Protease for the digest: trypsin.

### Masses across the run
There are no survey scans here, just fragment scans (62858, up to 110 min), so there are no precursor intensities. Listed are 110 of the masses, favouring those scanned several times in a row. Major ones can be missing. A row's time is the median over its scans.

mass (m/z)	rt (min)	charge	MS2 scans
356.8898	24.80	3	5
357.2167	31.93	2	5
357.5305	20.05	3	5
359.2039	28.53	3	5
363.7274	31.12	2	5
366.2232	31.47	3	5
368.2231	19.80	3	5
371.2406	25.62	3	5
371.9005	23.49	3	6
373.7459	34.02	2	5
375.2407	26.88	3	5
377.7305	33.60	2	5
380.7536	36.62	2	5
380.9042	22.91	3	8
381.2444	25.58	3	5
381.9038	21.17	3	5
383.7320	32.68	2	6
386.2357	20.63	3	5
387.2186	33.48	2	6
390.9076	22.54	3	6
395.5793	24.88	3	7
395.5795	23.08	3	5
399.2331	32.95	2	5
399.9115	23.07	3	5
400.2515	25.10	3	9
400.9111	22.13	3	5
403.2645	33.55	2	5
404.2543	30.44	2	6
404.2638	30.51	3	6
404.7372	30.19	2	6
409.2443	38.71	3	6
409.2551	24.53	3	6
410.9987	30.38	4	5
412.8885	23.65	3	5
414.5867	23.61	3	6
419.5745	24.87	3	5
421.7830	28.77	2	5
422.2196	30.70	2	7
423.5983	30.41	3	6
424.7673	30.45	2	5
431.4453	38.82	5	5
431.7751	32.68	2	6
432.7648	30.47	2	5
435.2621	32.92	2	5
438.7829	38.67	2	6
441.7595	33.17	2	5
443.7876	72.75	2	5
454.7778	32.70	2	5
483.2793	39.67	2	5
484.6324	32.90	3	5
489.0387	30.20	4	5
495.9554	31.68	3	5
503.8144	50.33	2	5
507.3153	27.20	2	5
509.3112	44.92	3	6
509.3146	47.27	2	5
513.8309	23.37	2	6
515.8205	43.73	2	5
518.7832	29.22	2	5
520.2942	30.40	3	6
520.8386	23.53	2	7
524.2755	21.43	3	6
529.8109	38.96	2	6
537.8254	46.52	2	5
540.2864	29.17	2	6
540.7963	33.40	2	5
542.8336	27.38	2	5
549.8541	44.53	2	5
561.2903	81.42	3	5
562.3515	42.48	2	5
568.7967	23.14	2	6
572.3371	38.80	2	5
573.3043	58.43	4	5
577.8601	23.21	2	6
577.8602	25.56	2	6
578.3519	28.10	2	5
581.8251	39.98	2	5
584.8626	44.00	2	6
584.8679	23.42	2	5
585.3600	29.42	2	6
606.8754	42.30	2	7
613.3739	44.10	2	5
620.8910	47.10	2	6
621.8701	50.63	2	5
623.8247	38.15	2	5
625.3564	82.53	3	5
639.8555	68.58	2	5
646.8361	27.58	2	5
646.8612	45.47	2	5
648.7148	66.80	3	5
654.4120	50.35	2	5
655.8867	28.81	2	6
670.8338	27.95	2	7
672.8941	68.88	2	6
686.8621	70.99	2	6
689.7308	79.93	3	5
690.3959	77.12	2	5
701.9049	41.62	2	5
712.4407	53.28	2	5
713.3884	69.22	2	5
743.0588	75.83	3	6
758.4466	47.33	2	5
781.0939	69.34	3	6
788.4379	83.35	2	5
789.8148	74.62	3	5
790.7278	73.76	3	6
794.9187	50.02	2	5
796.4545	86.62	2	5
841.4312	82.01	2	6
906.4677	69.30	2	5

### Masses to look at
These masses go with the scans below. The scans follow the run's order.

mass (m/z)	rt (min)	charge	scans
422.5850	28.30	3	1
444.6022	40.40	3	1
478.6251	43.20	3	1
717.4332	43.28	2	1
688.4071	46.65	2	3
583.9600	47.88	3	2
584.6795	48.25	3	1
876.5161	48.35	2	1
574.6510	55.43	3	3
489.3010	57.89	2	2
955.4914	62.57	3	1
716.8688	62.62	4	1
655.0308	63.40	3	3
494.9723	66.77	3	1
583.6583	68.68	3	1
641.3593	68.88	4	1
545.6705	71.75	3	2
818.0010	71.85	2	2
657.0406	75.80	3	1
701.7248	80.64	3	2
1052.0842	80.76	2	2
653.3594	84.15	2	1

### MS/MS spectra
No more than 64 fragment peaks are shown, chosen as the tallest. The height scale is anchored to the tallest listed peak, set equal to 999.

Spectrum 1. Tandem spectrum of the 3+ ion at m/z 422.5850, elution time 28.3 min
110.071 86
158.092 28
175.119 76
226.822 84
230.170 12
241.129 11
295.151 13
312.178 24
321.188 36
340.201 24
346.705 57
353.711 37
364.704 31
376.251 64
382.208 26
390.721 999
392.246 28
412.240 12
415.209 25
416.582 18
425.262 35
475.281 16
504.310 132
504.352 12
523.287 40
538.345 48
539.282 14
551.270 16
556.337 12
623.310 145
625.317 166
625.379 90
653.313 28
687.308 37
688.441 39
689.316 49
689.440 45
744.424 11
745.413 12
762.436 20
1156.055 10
Best match: [TMTpro]-AQHSLIHR
How sure: secure, 99%
Peak assignments: y1 at 175.12 | y2 at 312.18 | y3 at 425.26 | y4 at 538.35 | y5 at 625.38 | y6 at 762.44 | b1 at 376.25 | b2 at 504.31 | b3^2 at 321.19 | b4^2 at 364.70 | y1-17 at 158.09 | y2-17 at 295.15 | y6-18 at 744.42 | y6-17 at 745.41 | b5-18^2 at 412.24 | prec-18^3 at 416.58 | immonium H at 110.07

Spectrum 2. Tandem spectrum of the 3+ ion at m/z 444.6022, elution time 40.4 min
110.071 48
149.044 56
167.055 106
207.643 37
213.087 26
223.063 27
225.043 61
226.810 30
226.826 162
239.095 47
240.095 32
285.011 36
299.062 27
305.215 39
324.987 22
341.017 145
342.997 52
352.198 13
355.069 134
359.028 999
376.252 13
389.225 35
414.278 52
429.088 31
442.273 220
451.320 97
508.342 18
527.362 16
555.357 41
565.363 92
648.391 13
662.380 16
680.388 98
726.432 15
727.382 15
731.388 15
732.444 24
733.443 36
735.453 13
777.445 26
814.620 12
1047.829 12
Best match: [TMTpro]-HLPDGGK[TMTpro]
How sure: secure, 99%
Peak assignments: y1 at 451.32 | y2 at 508.34 | y3 at 565.36 | y4 at 680.39 | y5 at 777.45 | y5^2 at 389.23 | b1 at 442.27 | b2 at 555.36 | y4-18 at 662.38 | a1 at 414.28 | a2 at 527.36 | immonium H at 110.07 | tag ion at 305.22

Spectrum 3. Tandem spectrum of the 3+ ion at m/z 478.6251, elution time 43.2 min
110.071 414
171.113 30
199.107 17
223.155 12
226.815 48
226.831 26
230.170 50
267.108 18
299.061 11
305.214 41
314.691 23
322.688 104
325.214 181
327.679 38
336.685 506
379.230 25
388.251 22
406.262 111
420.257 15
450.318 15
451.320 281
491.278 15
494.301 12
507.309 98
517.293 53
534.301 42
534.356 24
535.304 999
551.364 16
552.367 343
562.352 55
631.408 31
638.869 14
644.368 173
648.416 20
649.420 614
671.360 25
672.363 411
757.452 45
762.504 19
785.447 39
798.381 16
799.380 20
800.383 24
Best match: [TMTpro]-TEHLPTK[TMTpro]
How sure: secure, 99%
Peak assignments: y1 at 451.32 | y2 at 552.37 | y3 at 649.42 | y3^2 at 325.21 | y4 at 762.50 | b1 at 406.26 | b2 at 535.30 | b3 at 672.36 | b3^2 at 336.69 | b4 at 785.45 | y2-18 at 534.36 | y3-18 at 631.41 | b2-18 at 517.29 | b3-18^2 at 327.68 | a2 at 507.31 | a3 at 644.37 | a4 at 757.45 | internal PT-28 at 171.11 | internal PT at 199.11 | internal EH at 267.11 | immonium H at 110.07 | tag ion at 305.21

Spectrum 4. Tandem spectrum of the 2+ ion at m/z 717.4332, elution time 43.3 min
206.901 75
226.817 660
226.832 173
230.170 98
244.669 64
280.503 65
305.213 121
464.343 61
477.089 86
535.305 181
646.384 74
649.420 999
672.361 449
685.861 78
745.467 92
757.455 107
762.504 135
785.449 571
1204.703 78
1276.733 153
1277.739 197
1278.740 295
The same neutral mass as scan 3, at another charge and at about the same time. The peaks in common include that scan's b2, b3, b4, y3 and y4.
Best match: [TMTpro]-TEHLPTK[TMTpro]
How sure: favoured, 80%
Next best: other [outside chance, 20%]
Peak assignments: y3 at 649.42 | y4 at 762.50 | b2 at 535.31 | b3 at 672.36 | b4 at 785.45 | a4 at 757.46 | tag ion at 305.21

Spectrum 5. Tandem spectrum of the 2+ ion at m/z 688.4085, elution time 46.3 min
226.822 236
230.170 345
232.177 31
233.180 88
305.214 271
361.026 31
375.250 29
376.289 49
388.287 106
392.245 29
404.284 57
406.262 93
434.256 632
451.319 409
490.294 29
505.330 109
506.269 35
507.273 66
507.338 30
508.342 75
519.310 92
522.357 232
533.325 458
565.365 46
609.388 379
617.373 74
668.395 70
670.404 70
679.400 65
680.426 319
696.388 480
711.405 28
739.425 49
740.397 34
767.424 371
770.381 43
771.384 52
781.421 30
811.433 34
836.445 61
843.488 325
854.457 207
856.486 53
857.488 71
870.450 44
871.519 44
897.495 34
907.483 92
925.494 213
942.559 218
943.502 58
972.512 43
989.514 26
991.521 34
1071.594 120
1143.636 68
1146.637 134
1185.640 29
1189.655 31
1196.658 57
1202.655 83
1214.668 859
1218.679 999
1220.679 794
Best match: [TMTpro]-EVYASAK[TMTpro]
How sure: secure, 99%
Peak assignments: y1 at 451.32 | y2 at 522.36 | y3 at 609.39 | y4 at 680.43 | y5 at 843.49 | y6 at 942.56 | b1 at 434.26 | b2 at 533.33 | b3 at 696.39 | b4 at 767.42 | b5 at 854.46 | b6 at 925.49 | b5-18 at 836.45 | b6-18 at 907.48 | a1 at 406.26 | a2 at 505.33 | a3 at 668.40 | a6 at 897.50 | prec-18^2 at 679.40 | tag ion at 305.21

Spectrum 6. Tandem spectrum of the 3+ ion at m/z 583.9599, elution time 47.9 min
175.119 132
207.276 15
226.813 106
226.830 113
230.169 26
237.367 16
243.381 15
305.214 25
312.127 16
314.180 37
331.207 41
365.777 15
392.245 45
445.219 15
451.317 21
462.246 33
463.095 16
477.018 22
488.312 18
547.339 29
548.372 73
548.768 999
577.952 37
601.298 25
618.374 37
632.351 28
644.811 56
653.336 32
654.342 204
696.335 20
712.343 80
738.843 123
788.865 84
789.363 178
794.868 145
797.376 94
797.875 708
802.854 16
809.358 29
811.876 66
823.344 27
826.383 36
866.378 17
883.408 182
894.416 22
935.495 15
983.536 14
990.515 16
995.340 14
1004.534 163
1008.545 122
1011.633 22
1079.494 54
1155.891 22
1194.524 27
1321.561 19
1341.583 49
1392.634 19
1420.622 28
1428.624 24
Best match: [TMTpro]-SFDGRGNYSMGVR
How sure: secure, 99%
Peak assignments: y1 at 175.12 | y3 at 331.21 | y4 at 462.25 | y6 at 712.34 | y7 at 826.38 | y8 at 883.41 | y10^2 at 548.77 | b1 at 392.25 | b3 at 654.34 | b8^2 at 601.30 | b9^2 at 644.81 | b11^2 at 738.84 | y3-17 at 314.18 | y4-17 at 445.22 | y7-17 at 809.36 | y8-17 at 866.38 | y10-17 at 1079.49 | y11-17 at 1194.52 | y12-17 at 1341.58 | prec-18^3 at 577.95 | tag ion at 305.21

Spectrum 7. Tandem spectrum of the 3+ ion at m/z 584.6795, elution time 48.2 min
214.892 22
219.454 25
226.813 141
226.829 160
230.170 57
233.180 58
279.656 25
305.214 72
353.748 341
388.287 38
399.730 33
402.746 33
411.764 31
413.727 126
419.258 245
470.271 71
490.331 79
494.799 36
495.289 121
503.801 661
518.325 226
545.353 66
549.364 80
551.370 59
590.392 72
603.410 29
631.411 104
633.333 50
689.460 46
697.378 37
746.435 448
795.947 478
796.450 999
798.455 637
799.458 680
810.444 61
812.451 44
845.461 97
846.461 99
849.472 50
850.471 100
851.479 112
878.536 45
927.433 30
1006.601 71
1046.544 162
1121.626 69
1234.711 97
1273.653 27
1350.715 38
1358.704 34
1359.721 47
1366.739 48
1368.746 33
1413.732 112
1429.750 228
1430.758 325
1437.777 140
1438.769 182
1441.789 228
Best match: [TMTpro]-NVLDQGDVK[TMTpro]R
How sure: secure, 99%
Peak assignments: y3^2 at 353.75 | y5 at 878.54 | y6 at 1006.60 | y6^2 at 503.80 | y7 at 1121.63 | y8 at 1234.71 | b1 at 419.26 | b2 at 518.33 | b3 at 631.41 | b4 at 746.44 | b7 at 1046.54 | y2-17 at 590.39 | y3-17 at 689.46 | y4-17^2 at 402.75 | y6-18^2 at 494.80 | y6-17^2 at 495.29 | a2 at 490.33 | a3 at 603.41 | tag ion at 305.21

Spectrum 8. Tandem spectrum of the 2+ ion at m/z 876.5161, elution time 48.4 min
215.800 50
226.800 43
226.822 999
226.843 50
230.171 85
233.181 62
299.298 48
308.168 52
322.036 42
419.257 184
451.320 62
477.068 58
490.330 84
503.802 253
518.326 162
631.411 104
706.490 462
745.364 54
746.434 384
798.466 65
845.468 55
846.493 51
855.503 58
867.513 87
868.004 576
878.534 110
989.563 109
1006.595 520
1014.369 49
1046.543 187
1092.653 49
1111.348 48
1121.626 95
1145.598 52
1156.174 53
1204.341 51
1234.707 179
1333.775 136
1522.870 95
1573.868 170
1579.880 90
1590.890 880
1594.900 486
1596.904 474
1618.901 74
The same neutral mass as scan 7, at another charge and at about the same time. The peaks in common include scan 7's b3, b4, b7, y5, y6, y6^2, y7 and y8.
Best match: [TMTpro]-NVLDQGDVK[TMTpro]R
How sure: secure, 99%
Peak assignments: y3 at 706.49 | y5 at 878.53 | y6 at 1006.60 | y6^2 at 503.80 | y7 at 1121.63 | y8 at 1234.71 | y9 at 1333.78 | b1 at 419.26 | b2 at 518.33 | b3 at 631.41 | b4 at 746.43 | b7 at 1046.54 | y6-17 at 989.56 | a2 at 490.33 | prec-18^2 at 867.51 | prec-17^2 at 868.00

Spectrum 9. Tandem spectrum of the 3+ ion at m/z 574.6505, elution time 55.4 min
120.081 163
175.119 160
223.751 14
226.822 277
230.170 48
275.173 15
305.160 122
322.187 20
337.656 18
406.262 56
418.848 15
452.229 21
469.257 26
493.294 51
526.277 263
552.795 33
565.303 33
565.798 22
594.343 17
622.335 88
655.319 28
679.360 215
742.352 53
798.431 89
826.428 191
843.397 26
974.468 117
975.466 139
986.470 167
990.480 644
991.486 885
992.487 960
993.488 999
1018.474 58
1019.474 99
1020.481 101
Best match: unidentified
Some peaks fit a peptide that may have been co-isolated: [TMTpro]-TSEGFFR (2+, m/z 574.31): y1 at 175.12 | y2 at 322.19 | y3 at 469.26 | b2 at 493.29 | y4 at 526.28 | b3 at 622.34 | y5 at 655.32 | b4 at 679.36 | y6 at 742.35 | b5 at 826.43

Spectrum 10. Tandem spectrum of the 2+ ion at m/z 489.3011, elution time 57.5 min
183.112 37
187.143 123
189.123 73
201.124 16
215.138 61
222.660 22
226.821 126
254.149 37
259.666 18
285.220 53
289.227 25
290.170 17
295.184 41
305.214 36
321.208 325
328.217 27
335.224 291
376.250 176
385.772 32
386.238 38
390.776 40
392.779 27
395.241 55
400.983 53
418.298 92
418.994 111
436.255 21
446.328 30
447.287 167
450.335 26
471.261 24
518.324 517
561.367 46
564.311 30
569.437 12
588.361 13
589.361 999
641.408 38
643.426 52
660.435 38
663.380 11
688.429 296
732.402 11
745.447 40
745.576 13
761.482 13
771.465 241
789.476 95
Best match: [TMTpro]-AAAAVTLG
How sure: probable, 90%
Peak assignments: y2 at 189.12 | y3 at 290.17 | b1 at 376.25 | b2 at 447.29 | b3 at 518.32 | b4 at 589.36 | b5 at 688.43 | b6 at 789.48 | b6-18 at 771.47 | a4 at 561.37 | a5 at 660.44 | a6 at 761.48 | internal VT-18 at 183.11 | internal TL-28 at 187.14 | internal VT at 201.12 | internal TL at 215.14 | tag ion at 305.21

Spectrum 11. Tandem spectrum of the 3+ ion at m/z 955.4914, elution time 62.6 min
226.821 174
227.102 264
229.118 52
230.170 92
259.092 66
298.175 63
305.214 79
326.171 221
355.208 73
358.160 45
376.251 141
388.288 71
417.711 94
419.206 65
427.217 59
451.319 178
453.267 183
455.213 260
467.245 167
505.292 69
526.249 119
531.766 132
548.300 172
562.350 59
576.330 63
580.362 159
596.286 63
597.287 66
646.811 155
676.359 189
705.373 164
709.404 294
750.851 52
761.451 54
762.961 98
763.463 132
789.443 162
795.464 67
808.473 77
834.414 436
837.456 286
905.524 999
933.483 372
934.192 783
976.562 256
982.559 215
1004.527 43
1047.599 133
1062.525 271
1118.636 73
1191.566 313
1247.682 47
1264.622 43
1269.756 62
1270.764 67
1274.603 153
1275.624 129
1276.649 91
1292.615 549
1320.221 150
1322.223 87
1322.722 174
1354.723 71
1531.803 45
Best match: [TMTpro]-AEAEEVEETPEVEAAAPVEEK[TMTpro]
How sure: secure, 99%
Peak assignments: y1 at 451.32 | y2 at 580.36 | y3 at 709.40 | y3^2 at 355.21 | y4 at 808.47 | y5 at 905.52 | y5^2 at 453.27 | y6 at 976.56 | y7 at 1047.60 | y8 at 1118.64 | y9 at 1247.68 | y13^2 at 837.46 | b1 at 376.25 | b2 at 505.29 | b3 at 576.33 | b4 at 705.37 | b5 at 834.41 | b6 at 933.48 | b7 at 1062.53 | b8 at 1191.57 | b9 at 1292.62 | y2-18 at 562.35 | b9-18 at 1274.60 | a9 at 1264.62 | internal PE at 227.10 | internal EV at 229.12 | internal EE at 259.09 | internal PEV at 326.17 | internal EEV at 358.16 | internal TPEV at 427.22 | internal PEVE at 455.21 | internal PEVEA at 526.25 | internal PEVEAA at 597.29 | tag ion at 305.21

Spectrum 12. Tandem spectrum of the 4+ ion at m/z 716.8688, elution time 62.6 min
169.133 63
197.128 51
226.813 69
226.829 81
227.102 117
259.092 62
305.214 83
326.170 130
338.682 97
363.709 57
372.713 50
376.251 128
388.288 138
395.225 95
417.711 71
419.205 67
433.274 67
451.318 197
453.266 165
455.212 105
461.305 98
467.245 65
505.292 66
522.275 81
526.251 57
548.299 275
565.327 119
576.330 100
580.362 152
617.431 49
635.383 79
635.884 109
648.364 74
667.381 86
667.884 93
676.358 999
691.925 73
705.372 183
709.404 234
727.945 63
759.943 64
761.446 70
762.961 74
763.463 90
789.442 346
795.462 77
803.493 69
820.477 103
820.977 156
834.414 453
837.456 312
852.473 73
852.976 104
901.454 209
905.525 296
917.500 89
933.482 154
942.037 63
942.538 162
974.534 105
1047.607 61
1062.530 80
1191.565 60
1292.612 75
The same neutral mass as scan 11, in a different charge state and at about the same time. Shared peaks include scan 11's b8, b9, y1, y2, y3, y5, y5^2 and y7.
Best match: [TMTpro]-AEAEEVEETPEVEAAAPVEEK[TMTpro]
How sure: secure, 99%
Peak assignments: y1 at 451.32 | y2 at 580.36 | y3 at 709.40 | y5 at 905.53 | y5^2 at 453.27 | y7 at 1047.61 | b1 at 376.25 | b2 at 505.29 | b3 at 576.33 | b4 at 705.37 | b5 at 834.41 | b6 at 933.48 | b7 at 1062.53 | b8 at 1191.57 | b9 at 1292.61 | internal PEV at 326.17 | internal PEVE at 455.21 | internal PEVEA at 526.25 | tag ion at 305.21

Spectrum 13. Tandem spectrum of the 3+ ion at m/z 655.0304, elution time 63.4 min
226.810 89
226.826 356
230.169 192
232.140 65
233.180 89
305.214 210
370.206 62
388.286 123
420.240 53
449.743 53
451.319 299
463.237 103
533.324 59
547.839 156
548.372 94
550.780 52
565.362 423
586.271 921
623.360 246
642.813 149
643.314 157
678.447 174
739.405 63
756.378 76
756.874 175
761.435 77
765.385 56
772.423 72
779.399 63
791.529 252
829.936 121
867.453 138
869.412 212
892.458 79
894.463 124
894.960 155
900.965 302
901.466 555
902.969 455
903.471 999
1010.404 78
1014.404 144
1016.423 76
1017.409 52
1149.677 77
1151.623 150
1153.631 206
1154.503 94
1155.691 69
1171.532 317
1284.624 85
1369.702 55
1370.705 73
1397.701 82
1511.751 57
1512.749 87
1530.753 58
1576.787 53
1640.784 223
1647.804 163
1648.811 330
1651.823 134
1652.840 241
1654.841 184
Best match: [TMTpro]-YRDGEMDLLNK[TMTpro] via the M+1 peak
How sure: probable, 90%
Peak assignments: y1 at 451.32 | y2 at 565.36 | y3 at 678.45 | y4 at 791.53 | b3 at 739.41 | b3^2 at 370.21 | b5^2 at 463.24 | b7 at 1171.53 | b7^2 at 586.27 | b8 at 1284.62 | b8^2 at 642.81 | b9 at 1397.70 | b10 at 1511.75 | b10^2 at 756.38 | b4-17 at 779.40 | b7-17 at 1154.50 | a9 at 1369.70 | tag ion at 305.21 | b8^2 M+1 at 643.31 | b10^2 M+1 at 756.87 | a9 M+1 at 1370.71 | b10 M+1 at 1512.75

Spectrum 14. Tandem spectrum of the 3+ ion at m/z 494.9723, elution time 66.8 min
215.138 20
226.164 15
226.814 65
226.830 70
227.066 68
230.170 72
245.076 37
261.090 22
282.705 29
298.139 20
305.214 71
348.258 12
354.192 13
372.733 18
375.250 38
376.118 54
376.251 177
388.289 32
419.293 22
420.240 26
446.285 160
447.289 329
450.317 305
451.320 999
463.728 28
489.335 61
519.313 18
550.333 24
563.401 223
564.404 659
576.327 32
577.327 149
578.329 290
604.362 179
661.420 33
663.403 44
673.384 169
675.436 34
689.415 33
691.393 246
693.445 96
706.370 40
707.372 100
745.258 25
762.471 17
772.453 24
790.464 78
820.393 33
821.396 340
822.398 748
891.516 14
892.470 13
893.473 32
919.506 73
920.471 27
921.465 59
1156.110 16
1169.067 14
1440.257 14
Best match: [TMTpro]-ALDSVELK[TMTpro]
How sure: probable, 95%
Peak assignments: y1 at 451.32 | y1^2 at 226.16 | y2 at 564.40 | y2^2 at 282.71 | y3 at 693.45 | b1 at 376.25 | b2 at 489.34 | b3 at 604.36 | b4 at 691.39 | b5 at 790.46 | b6 at 919.51 | y3-18 at 675.44 | b4-18 at 673.38 | b5-18 at 772.45 | a1 at 348.26 | a4 at 663.40 | a5 at 762.47 | a6 at 891.52 | tag ion at 305.21
Probable co-eluting peptide: [TMTpro]-AAMEDVLK[TMTpro] (3+, m/z 495.63): b2 at 447.29 | b3 at 578.33 | b4 at 707.37 | b5 at 822.40 | b6 at 921.47

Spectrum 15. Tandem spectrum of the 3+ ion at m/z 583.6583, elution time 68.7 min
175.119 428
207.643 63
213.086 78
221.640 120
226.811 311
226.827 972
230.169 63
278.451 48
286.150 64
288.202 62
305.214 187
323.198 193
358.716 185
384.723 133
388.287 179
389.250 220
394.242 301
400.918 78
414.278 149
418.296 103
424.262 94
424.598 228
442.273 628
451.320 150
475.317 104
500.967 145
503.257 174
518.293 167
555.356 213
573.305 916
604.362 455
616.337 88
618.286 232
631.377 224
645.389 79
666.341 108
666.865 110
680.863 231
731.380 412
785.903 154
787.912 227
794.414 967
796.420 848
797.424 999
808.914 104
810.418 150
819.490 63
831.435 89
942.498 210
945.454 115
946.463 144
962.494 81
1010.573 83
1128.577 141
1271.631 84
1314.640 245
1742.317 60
Best match: [TMTpro]-LGEWGDRIETIR
How sure: secure, 99%
Peak assignments: y1 at 175.12 | y2 at 288.20 | y3 at 389.25 | y4 at 518.29 | y5 at 631.38 | y6^2 at 394.24 | y9^2 at 573.31 | y11^2 at 666.34 | b1 at 418.30 | b2 at 475.32 | b3 at 604.36 | b6 at 962.49 | b8^2 at 616.34 | b9^2 at 680.86 | b10^2 at 731.38 | y8-17 at 942.50 | y9-17 at 1128.58 | y11-17 at 1314.64 | tag ion at 305.21

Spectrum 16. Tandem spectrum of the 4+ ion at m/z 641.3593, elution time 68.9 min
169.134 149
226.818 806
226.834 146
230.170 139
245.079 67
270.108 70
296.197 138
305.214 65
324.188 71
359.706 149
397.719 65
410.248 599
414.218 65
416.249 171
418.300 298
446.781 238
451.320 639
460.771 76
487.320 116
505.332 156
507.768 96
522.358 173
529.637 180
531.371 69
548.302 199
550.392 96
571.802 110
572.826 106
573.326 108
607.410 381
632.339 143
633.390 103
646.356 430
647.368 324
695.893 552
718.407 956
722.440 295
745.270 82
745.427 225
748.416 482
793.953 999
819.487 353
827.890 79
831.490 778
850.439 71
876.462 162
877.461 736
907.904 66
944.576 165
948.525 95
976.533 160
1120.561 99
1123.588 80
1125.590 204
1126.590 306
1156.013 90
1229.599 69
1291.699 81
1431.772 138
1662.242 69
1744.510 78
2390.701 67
Best match: [TMTpro]-LSQDEVPVVFHDGDLK[TMTpro]R
How sure: secure, 99%
Peak assignments: y5^2 at 446.78 | y7^2 at 572.83 | y8 at 1291.70 | y8^2 at 646.36 | y9^2 at 695.89 | y10^2 at 745.43 | y11^2 at 793.95 | y11^3 at 529.64 | b1 at 418.30 | b2 at 505.33 | b3 at 633.39 | b4 at 748.42 | b5 at 877.46 | b6 at 976.53 | b2-18 at 487.32 | internal VPV at 296.20 | tag ion at 305.21 | y7^2 M+1 at 573.33

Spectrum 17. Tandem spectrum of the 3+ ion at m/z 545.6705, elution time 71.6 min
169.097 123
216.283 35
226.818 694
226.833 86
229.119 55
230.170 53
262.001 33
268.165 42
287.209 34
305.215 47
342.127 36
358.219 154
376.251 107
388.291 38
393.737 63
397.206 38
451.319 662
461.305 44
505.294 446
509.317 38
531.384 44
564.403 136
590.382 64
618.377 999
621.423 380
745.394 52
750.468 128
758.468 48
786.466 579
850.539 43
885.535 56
Best match: [TMTpro]-AEIPAVEGLK[TMTpro]
How sure: secure, 99%
Peak assignments: y1 at 451.32 | y2 at 564.40 | y3 at 621.42 | y4 at 750.47 | y7^2 at 509.32 | b1 at 376.25 | b2 at 505.29 | b3 at 618.38 | b5 at 786.47 | b6 at 885.54 | a3 at 590.38 | a5 at 758.47 | internal PA at 169.10 | internal VE at 229.12 | internal PAV at 268.17 | internal PAVE at 397.21 | tag ion at 305.22

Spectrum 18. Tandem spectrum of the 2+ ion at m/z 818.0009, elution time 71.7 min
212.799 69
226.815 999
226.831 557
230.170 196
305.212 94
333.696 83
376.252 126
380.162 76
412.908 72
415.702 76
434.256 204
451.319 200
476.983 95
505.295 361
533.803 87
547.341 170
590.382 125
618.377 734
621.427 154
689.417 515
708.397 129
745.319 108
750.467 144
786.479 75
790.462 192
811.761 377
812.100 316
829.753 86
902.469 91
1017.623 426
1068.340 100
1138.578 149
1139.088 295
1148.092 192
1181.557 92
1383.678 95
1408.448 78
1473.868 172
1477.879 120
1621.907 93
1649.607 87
The same neutral mass as scan 17, in a different charge state and at about the same time. Recurring here: scan 17's b1, b2, b3, y1, y3 and y4.
Best match: [TMTpro]-AEIPAVEGLK[TMTpro]
How sure: secure, 99%
Peak assignments: y1 at 451.32 | y3 at 621.43 | y4 at 750.47 | y7 at 1017.62 | b1 at 376.25 | b2 at 505.30 | b3 at 618.38 | a3 at 590.38 | tag ion at 305.21

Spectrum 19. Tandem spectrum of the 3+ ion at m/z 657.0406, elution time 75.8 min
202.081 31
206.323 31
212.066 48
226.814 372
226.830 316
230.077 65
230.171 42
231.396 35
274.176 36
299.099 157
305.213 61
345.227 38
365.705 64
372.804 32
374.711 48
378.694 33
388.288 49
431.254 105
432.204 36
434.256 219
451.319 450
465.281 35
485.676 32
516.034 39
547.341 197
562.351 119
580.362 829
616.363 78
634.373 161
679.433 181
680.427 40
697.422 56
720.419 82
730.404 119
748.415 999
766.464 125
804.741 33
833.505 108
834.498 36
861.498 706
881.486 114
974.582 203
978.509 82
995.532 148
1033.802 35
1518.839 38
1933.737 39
Best match: [TMTpro]-EISNLINDSVEK[TMTpro]
How sure: secure, 99%
Peak assignments: y1 at 451.32 | y2 at 580.36 | y3 at 679.43 | y4 at 766.46 | y5 at 881.49 | y6 at 995.53 | b1 at 434.26 | b2 at 547.34 | b3 at 634.37 | b4 at 748.42 | b5 at 861.50 | b6 at 974.58 | y2-18 at 562.35 | y6-17 at 978.51 | y11-17 at 1518.84 | b3-18 at 616.36 | b4-18 at 730.40 | a4 at 720.42 | a5 at 833.51 | internal SN at 202.08 | internal ND at 230.08 | tag ion at 305.21

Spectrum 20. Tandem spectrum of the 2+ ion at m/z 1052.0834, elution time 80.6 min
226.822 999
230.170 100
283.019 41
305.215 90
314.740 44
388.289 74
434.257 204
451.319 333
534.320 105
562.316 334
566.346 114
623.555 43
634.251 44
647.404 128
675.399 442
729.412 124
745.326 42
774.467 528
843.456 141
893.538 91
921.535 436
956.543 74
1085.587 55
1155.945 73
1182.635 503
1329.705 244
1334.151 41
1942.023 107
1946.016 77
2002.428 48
Best match: [TMTpro]-EQIVFPEINYDK[TMTpro]
How sure: secure, 99%
Peak assignments: y1 at 451.32 | y2 at 566.35 | y3 at 729.41 | y4 at 843.46 | y5 at 956.54 | y6 at 1085.59 | y7 at 1182.64 | y8 at 1329.71 | b1 at 434.26 | b2 at 562.32 | b3 at 675.40 | b4 at 774.47 | b5 at 921.54 | a2 at 534.32 | a3 at 647.40 | a5 at 893.54 | tag ion at 305.22

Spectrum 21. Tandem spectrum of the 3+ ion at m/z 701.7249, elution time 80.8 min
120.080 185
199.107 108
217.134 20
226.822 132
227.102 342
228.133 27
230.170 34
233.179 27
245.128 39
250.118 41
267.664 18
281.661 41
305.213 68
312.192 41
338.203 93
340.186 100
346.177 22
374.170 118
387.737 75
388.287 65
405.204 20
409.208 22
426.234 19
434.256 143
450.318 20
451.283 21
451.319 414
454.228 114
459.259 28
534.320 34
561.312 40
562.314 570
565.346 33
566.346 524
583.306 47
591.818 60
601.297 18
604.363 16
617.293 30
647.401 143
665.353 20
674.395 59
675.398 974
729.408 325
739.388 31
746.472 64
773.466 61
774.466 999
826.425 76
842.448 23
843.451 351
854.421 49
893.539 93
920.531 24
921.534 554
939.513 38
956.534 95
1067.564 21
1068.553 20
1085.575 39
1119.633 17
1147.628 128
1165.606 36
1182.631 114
Same neutral mass as scan 20, in a different charge state and at about the same time. Recurring here: scan 20's b5, y1, y2, y3, y4, y5, y6 and y7.
Best match: [TMTpro]-EQIVFPEINYDK[TMTpro]
How sure: secure, 99%
Peak assignments: y1 at 451.32 | y2 at 566.35 | y3 at 729.41 | y4 at 843.45 | y5 at 956.53 | y6 at 1085.58 | y7 at 1182.63 | y7^2 at 591.82 | y8^2 at 665.35 | b1 at 434.26 | b2 at 562.31 | b3 at 675.40 | b4 at 774.47 | b5 at 921.53 | b7 at 1147.63 | y4-17 at 826.43 | y5-17 at 939.51 | y6-18 at 1067.56 | y6-17 at 1068.55 | y7-17 at 1165.61 | y7-17^2 at 583.31 | a2 at 534.32 | a3 at 647.40 | a4 at 746.47 | a5 at 893.54 | a7 at 1119.63 | internal PE-28 at 199.11 | internal FP-28 at 217.13 | internal PE at 227.10 | internal IN at 228.13 | internal FP at 245.13 | internal PEI at 340.19 | internal FPE at 374.17 | internal PEIN at 454.23 | internal PEINY at 617.29 | immonium F at 120.08 | tag ion at 305.21

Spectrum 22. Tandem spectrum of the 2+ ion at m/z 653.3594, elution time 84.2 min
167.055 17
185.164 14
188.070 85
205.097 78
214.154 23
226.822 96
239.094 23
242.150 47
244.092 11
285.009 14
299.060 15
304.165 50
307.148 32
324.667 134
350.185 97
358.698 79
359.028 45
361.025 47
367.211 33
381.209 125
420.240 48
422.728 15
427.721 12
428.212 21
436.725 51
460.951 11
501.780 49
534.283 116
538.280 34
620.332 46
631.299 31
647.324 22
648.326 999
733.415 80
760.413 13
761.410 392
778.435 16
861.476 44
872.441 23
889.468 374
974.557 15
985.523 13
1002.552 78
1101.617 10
Best match: [TMTpro]-DNNIQLVW
How sure: secure, 99%
Peak assignments: y1 at 205.10 | y2 at 304.17 | b1 at 420.24 | b2 at 534.28 | b3 at 648.33 | b4 at 761.41 | b5 at 889.47 | b6 at 1002.55 | b7 at 1101.62 | b3-17 at 631.30 | b5-17 at 872.44 | b6-17 at 985.52 | a3 at 620.33 | a4 at 733.42 | a5 at 861.48 | a6 at 974.56 | internal IQ-28 at 214.15 | internal IQ at 242.15

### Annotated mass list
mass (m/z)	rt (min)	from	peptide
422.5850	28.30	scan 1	[TMTpro]-AQHSLIHR
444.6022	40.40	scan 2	[TMTpro]-HLPDGGK[TMTpro]
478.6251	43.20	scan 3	[TMTpro]-TEHLPTK[TMTpro]
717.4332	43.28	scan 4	[TMTpro]-TEHLPTK[TMTpro] (uncertain)
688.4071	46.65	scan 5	[TMTpro]-EVYASAK[TMTpro]
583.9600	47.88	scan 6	[TMTpro]-SFDGRGNYSMGVR
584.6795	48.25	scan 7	[TMTpro]-NVLDQGDVK[TMTpro]R
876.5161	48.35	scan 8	[TMTpro]-NVLDQGDVK[TMTpro]R
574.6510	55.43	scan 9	no label
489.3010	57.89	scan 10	[TMTpro]-AAAAVTLG
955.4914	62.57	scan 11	[TMTpro]-AEAEEVEETPEVEAAAPVEEK[TMTpro]
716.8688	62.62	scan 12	[TMTpro]-AEAEEVEETPEVEAAAPVEEK[TMTpro]
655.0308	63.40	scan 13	[TMTpro]-YRDGEMDLLNK[TMTpro] via the M+1 peak
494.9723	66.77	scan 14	[TMTpro]-ALDSVELK[TMTpro]
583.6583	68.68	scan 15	[TMTpro]-LGEWGDRIETIR
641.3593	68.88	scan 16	[TMTpro]-LSQDEVPVVFHDGDLK[TMTpro]R
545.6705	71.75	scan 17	[TMTpro]-AEIPAVEGLK[TMTpro]
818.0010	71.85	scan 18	[TMTpro]-AEIPAVEGLK[TMTpro]
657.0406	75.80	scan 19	[TMTpro]-EISNLINDSVEK[TMTpro]
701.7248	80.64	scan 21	[TMTpro]-EQIVFPEINYDK[TMTpro]
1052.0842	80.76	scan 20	[TMTpro]-EQIVFPEINYDK[TMTpro]
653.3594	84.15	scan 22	[TMTpro]-DNNIQLVW